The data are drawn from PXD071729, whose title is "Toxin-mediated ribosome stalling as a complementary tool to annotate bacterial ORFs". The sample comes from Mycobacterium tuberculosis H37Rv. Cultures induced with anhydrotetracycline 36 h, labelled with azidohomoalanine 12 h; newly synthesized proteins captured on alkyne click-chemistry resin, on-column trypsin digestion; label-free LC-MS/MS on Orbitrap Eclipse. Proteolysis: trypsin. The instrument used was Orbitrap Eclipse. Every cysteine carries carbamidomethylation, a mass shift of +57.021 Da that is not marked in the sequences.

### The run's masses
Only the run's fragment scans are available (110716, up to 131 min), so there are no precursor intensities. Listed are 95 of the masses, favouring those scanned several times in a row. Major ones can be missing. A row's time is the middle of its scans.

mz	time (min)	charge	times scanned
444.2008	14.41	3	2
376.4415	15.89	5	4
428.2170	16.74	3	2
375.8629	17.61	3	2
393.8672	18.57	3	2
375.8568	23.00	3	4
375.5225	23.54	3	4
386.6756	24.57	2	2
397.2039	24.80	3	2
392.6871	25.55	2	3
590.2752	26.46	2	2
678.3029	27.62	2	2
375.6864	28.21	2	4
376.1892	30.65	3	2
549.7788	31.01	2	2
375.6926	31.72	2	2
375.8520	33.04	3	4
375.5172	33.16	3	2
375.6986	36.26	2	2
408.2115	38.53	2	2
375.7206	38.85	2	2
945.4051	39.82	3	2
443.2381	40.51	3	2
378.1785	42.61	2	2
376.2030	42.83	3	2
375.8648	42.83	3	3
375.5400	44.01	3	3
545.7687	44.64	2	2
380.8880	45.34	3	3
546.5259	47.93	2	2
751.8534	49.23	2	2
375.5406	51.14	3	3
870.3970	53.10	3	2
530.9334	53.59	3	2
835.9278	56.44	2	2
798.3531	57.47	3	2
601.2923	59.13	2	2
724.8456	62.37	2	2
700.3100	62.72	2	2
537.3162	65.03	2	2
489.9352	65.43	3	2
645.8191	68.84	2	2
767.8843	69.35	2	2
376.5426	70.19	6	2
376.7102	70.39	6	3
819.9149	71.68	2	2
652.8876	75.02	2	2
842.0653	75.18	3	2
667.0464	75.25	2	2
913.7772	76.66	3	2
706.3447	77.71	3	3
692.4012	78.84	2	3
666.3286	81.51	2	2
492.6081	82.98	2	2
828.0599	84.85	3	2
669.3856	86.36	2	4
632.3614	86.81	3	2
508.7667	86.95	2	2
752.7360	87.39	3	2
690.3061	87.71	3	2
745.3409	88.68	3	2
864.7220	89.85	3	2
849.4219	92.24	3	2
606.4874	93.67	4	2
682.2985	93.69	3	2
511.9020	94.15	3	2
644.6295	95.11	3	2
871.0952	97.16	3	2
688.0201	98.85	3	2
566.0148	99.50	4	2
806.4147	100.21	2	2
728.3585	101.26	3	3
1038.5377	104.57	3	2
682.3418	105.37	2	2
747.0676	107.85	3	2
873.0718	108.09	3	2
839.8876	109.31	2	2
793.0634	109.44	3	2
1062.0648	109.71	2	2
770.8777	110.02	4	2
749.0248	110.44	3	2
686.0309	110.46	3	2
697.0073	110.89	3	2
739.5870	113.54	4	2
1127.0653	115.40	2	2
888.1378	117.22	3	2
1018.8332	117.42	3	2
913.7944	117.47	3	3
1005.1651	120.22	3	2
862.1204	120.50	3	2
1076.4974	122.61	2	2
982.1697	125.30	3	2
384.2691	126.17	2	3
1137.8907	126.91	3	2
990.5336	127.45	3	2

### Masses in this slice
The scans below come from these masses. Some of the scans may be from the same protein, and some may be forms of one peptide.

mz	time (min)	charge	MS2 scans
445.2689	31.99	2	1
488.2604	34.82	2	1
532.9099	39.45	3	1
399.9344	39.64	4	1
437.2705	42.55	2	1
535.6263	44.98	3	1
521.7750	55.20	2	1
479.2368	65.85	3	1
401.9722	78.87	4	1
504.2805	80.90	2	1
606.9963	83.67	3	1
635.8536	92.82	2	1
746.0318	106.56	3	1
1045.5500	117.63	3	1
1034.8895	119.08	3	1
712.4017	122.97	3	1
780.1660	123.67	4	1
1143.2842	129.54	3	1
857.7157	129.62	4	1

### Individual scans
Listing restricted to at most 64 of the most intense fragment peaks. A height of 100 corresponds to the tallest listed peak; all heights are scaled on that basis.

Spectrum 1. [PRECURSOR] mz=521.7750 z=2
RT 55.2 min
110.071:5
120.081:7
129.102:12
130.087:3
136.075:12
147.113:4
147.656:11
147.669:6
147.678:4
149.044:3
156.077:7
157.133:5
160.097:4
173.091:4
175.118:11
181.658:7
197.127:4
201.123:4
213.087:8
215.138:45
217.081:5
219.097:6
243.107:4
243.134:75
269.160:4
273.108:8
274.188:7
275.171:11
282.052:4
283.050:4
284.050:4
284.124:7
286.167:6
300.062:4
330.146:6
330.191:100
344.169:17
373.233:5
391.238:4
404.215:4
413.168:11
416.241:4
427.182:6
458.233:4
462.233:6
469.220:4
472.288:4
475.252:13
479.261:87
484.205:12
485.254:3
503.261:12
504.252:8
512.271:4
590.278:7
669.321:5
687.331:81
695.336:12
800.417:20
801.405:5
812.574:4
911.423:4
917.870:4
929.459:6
Likeliest peptide: IEIPDAEAGK
Confidence in the match: confident
Other contenders: none
Ion assignments:
129.102: y1-H2O
130.087: y1-NH3
147.113: y1
215.138: a2
243.134: b2
275.171: y3
284.124: int. PDA
344.169: y7++
404.215: y4
413.168: int. PDAE
475.252: y5
484.205: int. PDAEA
590.278: y6
669.321: y7-H2O
687.331: y7
800.417: y8
929.459: y9

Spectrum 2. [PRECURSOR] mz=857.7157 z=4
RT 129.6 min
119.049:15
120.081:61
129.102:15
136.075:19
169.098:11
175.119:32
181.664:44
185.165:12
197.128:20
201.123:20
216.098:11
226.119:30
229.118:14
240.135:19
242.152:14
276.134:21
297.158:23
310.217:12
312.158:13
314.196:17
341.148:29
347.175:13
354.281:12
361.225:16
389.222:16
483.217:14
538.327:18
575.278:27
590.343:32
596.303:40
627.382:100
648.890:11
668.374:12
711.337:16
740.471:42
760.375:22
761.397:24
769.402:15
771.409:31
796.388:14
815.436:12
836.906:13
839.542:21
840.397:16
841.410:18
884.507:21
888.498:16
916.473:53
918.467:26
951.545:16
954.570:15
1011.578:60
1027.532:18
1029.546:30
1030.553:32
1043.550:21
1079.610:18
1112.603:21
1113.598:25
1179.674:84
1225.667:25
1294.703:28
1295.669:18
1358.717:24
Likeliest peptide: AGFIADPVILDLIEADPQAALDPAGDVLPELIR
Confidence in the match: probable
Other contenders: none
Ion assignments:
120.081: imm F
169.098: int. PA
175.119: y1
197.128: int. PV
201.123: int. LD-CO
226.119: int. PQ
229.118: int. LD
276.134: b3
297.158: int. PQA
312.158: int. DPV
314.196: y5++
341.148: int. DPQ
361.225: a4
389.222: b4
538.327: int. PVILD
575.278: b6
590.343: y11++
596.303: int. PQAALD
627.382: y5
740.471: y6
771.409: b8
839.542: y7
954.570: y8
1011.578: y9
1112.603: b11
1113.598: b11 isotope
1179.674: y11
1225.667: b12
1294.703: y12

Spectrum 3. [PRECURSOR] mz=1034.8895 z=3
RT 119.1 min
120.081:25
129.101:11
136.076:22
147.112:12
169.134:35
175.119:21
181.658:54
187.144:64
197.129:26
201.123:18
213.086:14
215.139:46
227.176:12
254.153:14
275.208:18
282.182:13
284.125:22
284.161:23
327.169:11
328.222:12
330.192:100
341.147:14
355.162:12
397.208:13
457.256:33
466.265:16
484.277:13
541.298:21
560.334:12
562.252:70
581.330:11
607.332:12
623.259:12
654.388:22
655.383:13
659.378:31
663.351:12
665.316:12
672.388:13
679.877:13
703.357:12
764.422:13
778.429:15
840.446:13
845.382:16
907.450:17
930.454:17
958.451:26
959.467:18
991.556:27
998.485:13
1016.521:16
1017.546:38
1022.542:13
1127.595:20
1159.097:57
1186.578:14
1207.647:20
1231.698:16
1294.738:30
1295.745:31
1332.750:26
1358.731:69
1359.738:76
Likeliest peptide: TILSSLGLPVSYDPDALPQLLEIM(ox)AGDKK isolated at M+2
Confidence in the match: probable
Other contenders: none
Ion assignments:
129.101: y1-H2O
136.076: imm Y
147.112: y1
187.144: a2
197.129: b2-H2O
215.139: b2
275.208: y2
282.182: int. ALP
284.125: int. PDA
284.161: int. PVS
328.222: b3
397.208: int. PDAL
484.277: b5-H2O
562.252: int. PVSYD
581.330: int. PQLLE
654.388: b7-H2O
665.316: y6
672.388: b7
679.877: y12++
907.450: y8
1231.698: b12
1294.738: y12-CH4SO
1295.745: y12-CH4SO isotope
1358.731: y12
1359.738: y12 isotope

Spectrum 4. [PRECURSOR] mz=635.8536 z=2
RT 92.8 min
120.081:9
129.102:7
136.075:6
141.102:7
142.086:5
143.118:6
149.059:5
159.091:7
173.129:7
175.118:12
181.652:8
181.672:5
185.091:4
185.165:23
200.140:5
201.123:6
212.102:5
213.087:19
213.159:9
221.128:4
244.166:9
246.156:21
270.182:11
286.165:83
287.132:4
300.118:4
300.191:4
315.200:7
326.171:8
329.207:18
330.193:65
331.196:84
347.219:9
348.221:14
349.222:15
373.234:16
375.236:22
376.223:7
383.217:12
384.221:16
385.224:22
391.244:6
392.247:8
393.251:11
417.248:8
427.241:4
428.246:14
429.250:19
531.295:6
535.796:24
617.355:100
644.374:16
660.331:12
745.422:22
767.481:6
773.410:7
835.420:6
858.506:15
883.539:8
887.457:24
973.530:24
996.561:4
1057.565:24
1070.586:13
Likeliest peptide: LSPDLTNLIER
Confidence in the match: confident
Other contenders: none
Ion assignments:
173.129: a2
175.118: y1
201.123: b2
270.182: a3
287.132: y2-NH3
417.248: y3
535.796: y9++
644.374: y5
745.422: y6
858.506: y7
973.530: y8
1070.586: y9

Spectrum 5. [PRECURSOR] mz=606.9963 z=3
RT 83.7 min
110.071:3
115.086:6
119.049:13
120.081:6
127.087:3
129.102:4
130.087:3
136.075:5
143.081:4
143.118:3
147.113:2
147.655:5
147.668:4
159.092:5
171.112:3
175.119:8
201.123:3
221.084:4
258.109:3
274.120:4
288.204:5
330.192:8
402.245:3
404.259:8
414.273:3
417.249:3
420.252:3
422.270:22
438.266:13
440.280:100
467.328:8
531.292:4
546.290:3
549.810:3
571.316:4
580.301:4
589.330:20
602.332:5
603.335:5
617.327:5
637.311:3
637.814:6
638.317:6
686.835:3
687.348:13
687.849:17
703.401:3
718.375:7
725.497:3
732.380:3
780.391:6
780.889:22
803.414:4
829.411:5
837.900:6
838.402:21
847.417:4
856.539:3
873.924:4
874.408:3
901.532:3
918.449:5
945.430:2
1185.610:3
Likeliest peptide: VAVVHQPGLAETAEEIR
Confidence in the match: probable
Other contenders: none
Ion assignments:
110.071: imm H
143.118: a2
171.112: b2
175.119: y1
288.204: y2
417.249: y3
546.290: y4
617.327: y5
718.375: y6
829.411: y7-H2O
847.417: y7
901.532: b9
918.449: y8
1185.610: y11

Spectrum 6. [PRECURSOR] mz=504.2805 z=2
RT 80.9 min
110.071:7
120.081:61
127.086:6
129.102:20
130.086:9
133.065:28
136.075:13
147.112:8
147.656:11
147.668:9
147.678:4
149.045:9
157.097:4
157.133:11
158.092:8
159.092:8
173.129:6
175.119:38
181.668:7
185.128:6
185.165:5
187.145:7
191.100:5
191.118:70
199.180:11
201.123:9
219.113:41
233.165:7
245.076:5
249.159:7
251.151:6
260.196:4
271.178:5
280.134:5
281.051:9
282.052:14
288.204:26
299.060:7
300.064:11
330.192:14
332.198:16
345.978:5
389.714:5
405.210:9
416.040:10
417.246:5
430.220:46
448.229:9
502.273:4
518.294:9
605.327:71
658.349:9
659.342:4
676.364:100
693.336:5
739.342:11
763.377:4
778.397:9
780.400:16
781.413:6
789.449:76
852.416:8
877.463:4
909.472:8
Likeliest peptide: AFLASLTER
Confidence in the match: confident
Other contenders: none
Ion assignments:
120.081: imm F
157.133: int. LA-CO
158.092: y1-NH3
173.129: int. SL-CO
175.119: y1
185.128: int. LA
191.118: a2
201.123: int. SL
219.113: b2
332.198: b3
405.210: y3
518.294: y4
605.327: y5
658.349: y6-H2O
659.342: y6-NH3
676.364: y6
789.449: y7

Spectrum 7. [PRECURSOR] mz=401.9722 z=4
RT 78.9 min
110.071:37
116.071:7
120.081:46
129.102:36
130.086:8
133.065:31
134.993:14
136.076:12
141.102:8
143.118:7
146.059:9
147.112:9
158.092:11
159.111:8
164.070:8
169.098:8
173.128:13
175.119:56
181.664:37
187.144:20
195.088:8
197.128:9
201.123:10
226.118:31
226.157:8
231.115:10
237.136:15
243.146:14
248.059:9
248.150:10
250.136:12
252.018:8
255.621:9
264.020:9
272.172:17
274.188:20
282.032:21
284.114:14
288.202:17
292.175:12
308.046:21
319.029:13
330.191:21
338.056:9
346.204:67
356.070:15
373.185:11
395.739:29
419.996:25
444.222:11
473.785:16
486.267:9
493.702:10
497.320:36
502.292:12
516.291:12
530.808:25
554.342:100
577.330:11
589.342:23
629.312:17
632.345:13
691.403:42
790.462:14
Likeliest peptide: APQFTGGGVVHGPKPR
Confidence in the match: confident
Other contenders: none
Ion assignments:
110.071: imm H
120.081: imm F
141.102: a2
158.092: y1-NH3
169.098: b2
175.119: y1
195.088: int. HG
226.118: int. PQ
226.157: int. PK
237.136: int. VH
272.172: y2
346.204: y6++
373.185: int. PQF
395.739: y7++
444.222: b4
473.785: y9++
497.320: y4
502.292: y10++
530.808: y11++
554.342: y5
691.403: y6
790.462: y7

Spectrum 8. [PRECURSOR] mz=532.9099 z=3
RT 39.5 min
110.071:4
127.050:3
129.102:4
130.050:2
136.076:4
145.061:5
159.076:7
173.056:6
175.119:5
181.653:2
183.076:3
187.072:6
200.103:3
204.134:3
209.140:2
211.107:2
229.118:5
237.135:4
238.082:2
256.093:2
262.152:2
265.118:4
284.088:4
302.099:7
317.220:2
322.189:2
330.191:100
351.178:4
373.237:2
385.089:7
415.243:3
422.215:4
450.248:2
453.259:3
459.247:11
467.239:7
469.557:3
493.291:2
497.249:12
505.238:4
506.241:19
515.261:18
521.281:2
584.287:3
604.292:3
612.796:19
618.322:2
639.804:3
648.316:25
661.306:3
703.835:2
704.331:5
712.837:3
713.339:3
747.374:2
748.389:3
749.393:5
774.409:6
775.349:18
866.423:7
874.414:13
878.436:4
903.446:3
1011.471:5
Likeliest peptide: DGEAGGVHVNSDHFR
Confidence in the match: confident
Other contenders: none
Ion assignments:
110.071: imm H
145.061: a2
173.056: b2
175.119: y1
284.088: b3-H2O
302.099: b3
322.189: y2
351.178: int. HVN
450.248: int. VHVN
459.247: y3
506.241: y8++
584.287: y10++
612.796: y11++
639.804: y12-NH3++
648.316: y12++
661.306: y5
703.835: y13-H2O++
704.331: y13-NH3++
712.837: y13++
713.339: y13++ isotope
775.349: y6
874.414: y7
1011.471: y8

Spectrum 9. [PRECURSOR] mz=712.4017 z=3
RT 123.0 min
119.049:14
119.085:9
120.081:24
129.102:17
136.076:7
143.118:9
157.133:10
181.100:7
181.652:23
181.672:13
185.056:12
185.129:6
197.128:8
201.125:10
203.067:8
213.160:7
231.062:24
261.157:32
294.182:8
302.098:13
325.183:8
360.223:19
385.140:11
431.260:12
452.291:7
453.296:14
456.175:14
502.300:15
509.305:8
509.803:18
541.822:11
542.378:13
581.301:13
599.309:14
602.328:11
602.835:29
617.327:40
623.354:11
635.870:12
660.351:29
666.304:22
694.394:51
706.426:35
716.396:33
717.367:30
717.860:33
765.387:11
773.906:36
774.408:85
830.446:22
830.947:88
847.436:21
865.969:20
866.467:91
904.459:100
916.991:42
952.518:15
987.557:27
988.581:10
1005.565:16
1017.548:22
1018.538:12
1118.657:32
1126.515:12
Likeliest peptide: GVSIVHLPTTLLGMVDAAVGGK
Confidence in the match: confident
Other contenders: none
Ion assignments:
129.102: a2
261.157: y3
360.223: y4
431.260: y5
502.300: y6
617.327: y7
706.426: b7
716.396: y8
847.436: y9
904.459: y10
987.557: b10-H2O
1017.548: y11
1118.657: b11

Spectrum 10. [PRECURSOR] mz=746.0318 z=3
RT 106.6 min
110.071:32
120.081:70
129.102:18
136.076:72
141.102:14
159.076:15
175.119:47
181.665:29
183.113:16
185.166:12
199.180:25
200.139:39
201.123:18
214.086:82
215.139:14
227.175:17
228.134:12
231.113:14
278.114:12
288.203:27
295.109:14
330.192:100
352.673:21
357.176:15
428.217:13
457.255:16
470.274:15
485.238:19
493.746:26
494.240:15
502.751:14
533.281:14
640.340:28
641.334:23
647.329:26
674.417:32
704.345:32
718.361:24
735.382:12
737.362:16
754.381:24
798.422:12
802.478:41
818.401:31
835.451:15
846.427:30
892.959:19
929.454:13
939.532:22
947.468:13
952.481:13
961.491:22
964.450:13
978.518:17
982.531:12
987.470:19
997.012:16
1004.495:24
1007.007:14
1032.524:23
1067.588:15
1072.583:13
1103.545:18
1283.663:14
Likeliest peptide: no reliable match

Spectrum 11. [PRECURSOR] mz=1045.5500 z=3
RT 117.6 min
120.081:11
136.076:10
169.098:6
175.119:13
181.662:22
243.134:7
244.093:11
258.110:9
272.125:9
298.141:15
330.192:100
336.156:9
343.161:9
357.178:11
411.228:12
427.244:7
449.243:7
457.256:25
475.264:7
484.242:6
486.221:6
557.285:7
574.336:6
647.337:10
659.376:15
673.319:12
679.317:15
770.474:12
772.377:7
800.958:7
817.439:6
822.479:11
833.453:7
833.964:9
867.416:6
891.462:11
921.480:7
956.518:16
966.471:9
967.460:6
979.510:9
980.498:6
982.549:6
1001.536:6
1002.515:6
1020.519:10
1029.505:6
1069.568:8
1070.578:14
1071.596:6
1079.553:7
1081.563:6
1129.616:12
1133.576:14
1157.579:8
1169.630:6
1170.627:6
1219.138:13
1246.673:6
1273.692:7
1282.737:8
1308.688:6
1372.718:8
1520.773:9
Likeliest peptide: VDGAIELPAELFDVPAN(deam)IALM(ox)HQVVTAQR
Confidence in the match: possible
Other contenders: VDGAIELPAELFDVPANIALM(ox)HQ(deam)VVTAQR (unlikely)
Positional isomers that this scan does not fully resolve.
Ion assignments for the first candidate:
120.081: imm F
175.119: y1
272.125: b3
343.161: b4
457.256: y4-H2O
475.264: y4
574.336: y5
833.453: y15++
921.480: y8-NH3
1070.578: y19++
1170.627: y21++
1219.138: y22++
1372.718: b26-NH3++

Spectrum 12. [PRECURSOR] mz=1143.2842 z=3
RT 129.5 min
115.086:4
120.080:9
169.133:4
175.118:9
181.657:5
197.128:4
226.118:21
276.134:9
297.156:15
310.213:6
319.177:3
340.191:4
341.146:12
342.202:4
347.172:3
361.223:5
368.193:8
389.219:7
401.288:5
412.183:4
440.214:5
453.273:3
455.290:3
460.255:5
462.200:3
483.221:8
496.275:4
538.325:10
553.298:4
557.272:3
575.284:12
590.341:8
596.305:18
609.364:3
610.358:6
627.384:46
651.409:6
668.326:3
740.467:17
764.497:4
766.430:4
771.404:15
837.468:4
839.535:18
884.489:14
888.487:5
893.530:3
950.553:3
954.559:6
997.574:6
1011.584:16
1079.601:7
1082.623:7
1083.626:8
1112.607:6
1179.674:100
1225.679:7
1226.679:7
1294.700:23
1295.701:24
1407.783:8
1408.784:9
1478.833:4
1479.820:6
The same neutral mass as scan 2, in a different charge state and at about the same time. Shared peaks include scan 2's y5, y6, y7, y8, y9, y11, y11++ and y12.
Likeliest peptide: AGFIADPVILDLIEADPQAALDPAGDVLPELIR
Confidence in the match: confident
Other contenders: none
Ion assignments:
120.080: imm F
169.133: int. PV-CO
175.118: y1
197.128: int. PV
226.118: int. PQ
276.134: b3
297.156: int. PQA
310.213: int. PVI
341.146: int. DPQ
342.202: int. ILD
361.223: a4
368.193: int. PQAA
389.219: b4
401.288: y3
412.183: int. ADPQ
440.214: int. PAGDV
453.273: int. LPEL
455.290: int. ILDL
460.255: b5
538.325: int. PVILD
553.298: int. PAGDVL
557.272: b6-H2O
575.284: b6
590.341: y11++
596.305: int. PQAALD
610.358: y5-NH3
627.384: y5
651.409: int. PVILDL
740.467: y6
766.430: y15-H2O++
771.404: b8
839.535: y7
884.489: b9
954.559: y8
997.574: b10
1011.584: y9
1082.623: y10
1083.626: y10 isotope
1112.607: b11
1179.674: y11
1225.679: b12
1226.679: b12 isotope
1294.700: y12
1295.701: y12 isotope
1407.783: y13
1408.784: y13 isotope
1478.833: y14

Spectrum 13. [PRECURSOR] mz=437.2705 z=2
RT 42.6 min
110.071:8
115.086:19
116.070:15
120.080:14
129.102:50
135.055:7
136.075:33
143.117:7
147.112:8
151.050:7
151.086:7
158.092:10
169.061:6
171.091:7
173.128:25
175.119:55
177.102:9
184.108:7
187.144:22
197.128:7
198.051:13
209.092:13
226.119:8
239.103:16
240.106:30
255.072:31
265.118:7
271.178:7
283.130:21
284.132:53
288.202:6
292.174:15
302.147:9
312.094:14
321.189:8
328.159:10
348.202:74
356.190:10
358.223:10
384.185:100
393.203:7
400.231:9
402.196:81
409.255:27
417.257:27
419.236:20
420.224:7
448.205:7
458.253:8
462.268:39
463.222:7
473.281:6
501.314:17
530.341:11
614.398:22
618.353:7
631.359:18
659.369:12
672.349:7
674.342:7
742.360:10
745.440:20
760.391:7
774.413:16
Likeliest peptide: KMIAAALR
Confidence in the match: probable
Other contenders: none
Ion assignments:
158.092: y1-NH3
175.119: y1
271.178: y2-NH3
288.202: y2
501.314: y5
614.398: y6
745.440: y7

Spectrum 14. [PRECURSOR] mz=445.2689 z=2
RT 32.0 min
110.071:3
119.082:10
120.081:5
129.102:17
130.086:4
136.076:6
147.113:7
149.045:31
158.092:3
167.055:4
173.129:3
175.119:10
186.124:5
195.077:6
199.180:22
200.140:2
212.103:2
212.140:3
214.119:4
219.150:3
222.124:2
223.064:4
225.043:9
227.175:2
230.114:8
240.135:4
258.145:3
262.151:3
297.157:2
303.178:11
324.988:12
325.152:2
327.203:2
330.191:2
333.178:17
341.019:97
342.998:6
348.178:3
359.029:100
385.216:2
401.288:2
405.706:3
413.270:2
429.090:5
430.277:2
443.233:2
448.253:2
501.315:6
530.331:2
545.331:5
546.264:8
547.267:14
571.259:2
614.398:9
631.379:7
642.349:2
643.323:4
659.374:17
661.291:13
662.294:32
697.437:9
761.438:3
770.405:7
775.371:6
Against scan 13, this peptide measures about 16.00 Da heavier. Shared peaks include that scan's y1, y5 and y6. Moved by the same mass: that scan's y7 to 761.438.
Likeliest peptide: KM(ox)IAAALR
Confidence in the match: probable
Other contenders: none
Ion assignments:
158.092: y1-NH3
175.119: y1
212.140: b2-CH4SO
413.270: prec-CH4SO++
430.277: y4
443.233: b4-NH3
501.315: y5
614.398: y6
697.437: y7-CH4SO
761.438: y7

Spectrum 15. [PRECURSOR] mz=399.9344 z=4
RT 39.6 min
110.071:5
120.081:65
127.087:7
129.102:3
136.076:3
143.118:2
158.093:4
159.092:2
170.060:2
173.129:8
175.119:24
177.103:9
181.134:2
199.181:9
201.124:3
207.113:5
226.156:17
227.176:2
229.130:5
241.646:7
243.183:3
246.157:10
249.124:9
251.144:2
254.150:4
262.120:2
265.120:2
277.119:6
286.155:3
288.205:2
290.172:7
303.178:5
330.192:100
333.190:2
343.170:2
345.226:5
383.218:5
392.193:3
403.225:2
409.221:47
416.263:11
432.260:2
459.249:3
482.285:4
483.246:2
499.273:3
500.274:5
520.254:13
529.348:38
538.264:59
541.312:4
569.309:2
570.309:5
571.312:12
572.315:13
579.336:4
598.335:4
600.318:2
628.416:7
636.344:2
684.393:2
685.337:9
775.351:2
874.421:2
Same neutral mass as scan 8, in a different charge state and at about the same time. Shared peaks include that scan's y1, y3, y6 and y7.
Likeliest peptide: DGEAGGVHVNSDHFR
Confidence in the match: probable
Other contenders: none
Ion assignments:
110.071: imm H
120.081: imm F
158.093: y1-NH3
175.119: y1
459.249: y3
775.351: y6
874.421: y7

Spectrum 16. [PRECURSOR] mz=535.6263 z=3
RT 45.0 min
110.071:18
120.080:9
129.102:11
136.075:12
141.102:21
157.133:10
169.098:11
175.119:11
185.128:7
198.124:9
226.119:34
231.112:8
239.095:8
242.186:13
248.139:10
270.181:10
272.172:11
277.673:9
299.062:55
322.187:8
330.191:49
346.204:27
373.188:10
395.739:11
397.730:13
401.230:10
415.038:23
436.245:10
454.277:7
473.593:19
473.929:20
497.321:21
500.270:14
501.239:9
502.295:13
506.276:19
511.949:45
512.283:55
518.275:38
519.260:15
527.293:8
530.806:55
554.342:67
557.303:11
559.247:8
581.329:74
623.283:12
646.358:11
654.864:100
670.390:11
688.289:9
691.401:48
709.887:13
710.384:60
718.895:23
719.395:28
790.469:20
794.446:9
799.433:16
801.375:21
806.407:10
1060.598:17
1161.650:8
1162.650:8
The same neutral mass as scan 7, in a different charge state, but 34 min earlier. Recurring here: scan 7's y4, y5, y6, y6++, y7, y7++, y10++ and y11++.
Likeliest peptide: APQFTGGGVVHGPKPR
Confidence in the match: confident
Other contenders: none
Ion assignments:
110.071: imm H
120.080: imm F
141.102: a2
169.098: b2
175.119: y1
198.124: int. PQ-CO
226.119: int. PQ
272.172: y2
277.673: y5++
346.204: y6++
373.188: int. PQF
395.739: y7++
497.321: y4
502.295: y10++
511.949: y15+++
512.283: y15+++ isotope
530.806: y11++
554.342: y5
581.329: y12++
654.864: y13++
691.401: y6
709.887: y14-H2O++
710.384: y14-NH3++
718.895: y14++
719.395: y14++ isotope
790.469: y7
1060.598: y11
1161.650: y12
1162.650: y12 isotope

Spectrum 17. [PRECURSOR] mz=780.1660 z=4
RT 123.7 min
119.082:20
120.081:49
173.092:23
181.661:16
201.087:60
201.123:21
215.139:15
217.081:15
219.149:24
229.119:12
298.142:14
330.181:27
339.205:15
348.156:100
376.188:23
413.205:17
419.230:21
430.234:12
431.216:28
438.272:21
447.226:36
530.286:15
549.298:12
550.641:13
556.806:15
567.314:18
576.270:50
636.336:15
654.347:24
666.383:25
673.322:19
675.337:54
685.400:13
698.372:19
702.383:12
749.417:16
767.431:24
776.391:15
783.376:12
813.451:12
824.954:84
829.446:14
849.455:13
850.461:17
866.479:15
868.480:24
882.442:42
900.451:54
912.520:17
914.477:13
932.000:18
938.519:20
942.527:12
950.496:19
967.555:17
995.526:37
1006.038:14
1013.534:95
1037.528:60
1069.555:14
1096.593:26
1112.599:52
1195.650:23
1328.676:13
Likeliest peptide: VDGAIELPAELFDVPANIALMHQVVTAQR
Confidence in the match: possible
Other contenders: none
Ion assignments:
120.081: imm F
698.372: b7
767.431: y14-H2O++
824.954: y15++
932.000: y17++
938.519: y8
1069.555: y9

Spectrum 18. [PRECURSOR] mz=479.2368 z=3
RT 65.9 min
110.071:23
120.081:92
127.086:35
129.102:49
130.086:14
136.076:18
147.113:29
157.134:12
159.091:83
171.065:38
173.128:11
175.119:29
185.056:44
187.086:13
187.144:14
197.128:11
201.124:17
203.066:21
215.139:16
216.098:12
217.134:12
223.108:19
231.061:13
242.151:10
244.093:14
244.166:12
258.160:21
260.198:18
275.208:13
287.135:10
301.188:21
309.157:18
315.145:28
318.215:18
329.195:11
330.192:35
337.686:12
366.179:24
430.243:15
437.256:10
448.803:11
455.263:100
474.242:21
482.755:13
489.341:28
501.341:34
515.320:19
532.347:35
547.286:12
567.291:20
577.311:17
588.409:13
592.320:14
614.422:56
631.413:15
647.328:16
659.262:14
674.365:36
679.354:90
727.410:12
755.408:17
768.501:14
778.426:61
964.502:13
Likeliest peptide: DDIGAWVSHPGGPK
Confidence in the match: confident
Other contenders: none
Ion assignments:
110.071: imm H
129.102: y1-H2O
130.086: y1-NH3
147.113: y1
159.091: imm W
203.066: a2
231.061: b2
242.151: int. IGA
244.166: y2
301.188: y3
309.157: int. PGGP
315.145: int. GAW
455.263: y5
474.242: y9-NH3++
482.755: y9++
592.320: y6
679.354: y7
778.426: y8
964.502: y9

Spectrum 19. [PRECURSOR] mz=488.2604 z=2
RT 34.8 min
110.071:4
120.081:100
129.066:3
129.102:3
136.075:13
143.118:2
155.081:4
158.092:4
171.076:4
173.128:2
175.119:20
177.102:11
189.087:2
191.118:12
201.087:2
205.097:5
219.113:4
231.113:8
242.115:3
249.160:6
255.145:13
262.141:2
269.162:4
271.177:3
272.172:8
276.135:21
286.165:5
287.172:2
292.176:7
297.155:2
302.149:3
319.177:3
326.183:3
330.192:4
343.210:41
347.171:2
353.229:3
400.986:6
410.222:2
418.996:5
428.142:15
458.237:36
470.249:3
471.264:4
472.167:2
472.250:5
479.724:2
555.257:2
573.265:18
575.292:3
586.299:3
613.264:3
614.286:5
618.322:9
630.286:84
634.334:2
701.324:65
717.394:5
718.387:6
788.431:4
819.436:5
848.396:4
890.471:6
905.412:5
Likeliest peptide: GVTGRCGIR
Confidence in the match: possible
Other contenders: none
Ion assignments:
129.102: a2
158.092: y1-NH3
175.119: y1
271.177: y2-NH3
410.222: y7++
718.387: y6
819.436: y7

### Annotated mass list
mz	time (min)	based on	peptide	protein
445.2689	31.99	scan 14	KM(ox)IAAALR	rplD
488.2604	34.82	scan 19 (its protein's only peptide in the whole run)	GVTGRCGIR (uncertain)	Uncharacterized protein (Q8VKK4), if the peptide is right (rests on one peptide)
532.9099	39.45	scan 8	DGEAGGVHVNSDHFR	Conserved protein (O06569)
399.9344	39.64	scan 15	DGEAGGVHVNSDHFR	Conserved protein (O06569)
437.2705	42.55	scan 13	KMIAAALR	rplD
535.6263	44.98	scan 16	APQFTGGGVVHGPKPR	rplD
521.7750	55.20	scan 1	IEIPDAEAGK	aroB
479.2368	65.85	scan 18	DDIGAWVSHPGGPK	pks11
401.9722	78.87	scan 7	APQFTGGGVVHGPKPR	rplD
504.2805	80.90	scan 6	AFLASLTER	rplD
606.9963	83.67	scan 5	VAVVHQPGLAETAEEIR	aroB
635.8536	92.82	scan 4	LSPDLTNLIER	pks11
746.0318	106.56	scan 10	unknown	-
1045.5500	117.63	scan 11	VDGAIELPAELFDVPAN(deam)IALM(ox)HQVVTAQR (uncertain)	rplD, if the peptide is right
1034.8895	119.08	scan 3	TILSSLGLPVSYDPDALPQLLEIM(ox)AGDKK isolated at M+2	aroB
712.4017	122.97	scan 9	GVSIVHLPTTLLGMVDAAVGGK	aroB
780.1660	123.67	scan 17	VDGAIELPAELFDVPANIALMHQVVTAQR (uncertain)	rplD, if the peptide is right
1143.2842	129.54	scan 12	AGFIADPVILDLIEADPQAALDPAGDVLPELIR	aroB
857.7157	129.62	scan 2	AGFIADPVILDLIEADPQAALDPAGDVLPELIR	aroB

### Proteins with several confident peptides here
- Scans 1, 2, 3, 5, 9 and 12: 5 peptides of 3-dehydroquinate synthase (aroB, P9WPX9). These scans cover residues 40-56, 69-78, 123-144, 190-222 and 296-324 of its 362 residues.
- Scans 4 and 18: 2 peptides of Methyl-branched alkylpyrone synthesis polyketide synthase-like Pks11 (pks11, P9WPF3). These scans cover residues 241-251 and 269-282 of its 353 residues.
- Scans 6, 7, 13, 14 and 16: 3 peptides of Large ribosomal subunit protein uL4 (rplD, P9WH85). These scans cover residues 87-102, 111-118 and 149-157 of its 223 residues. Scans 11 and 17 may belong here too.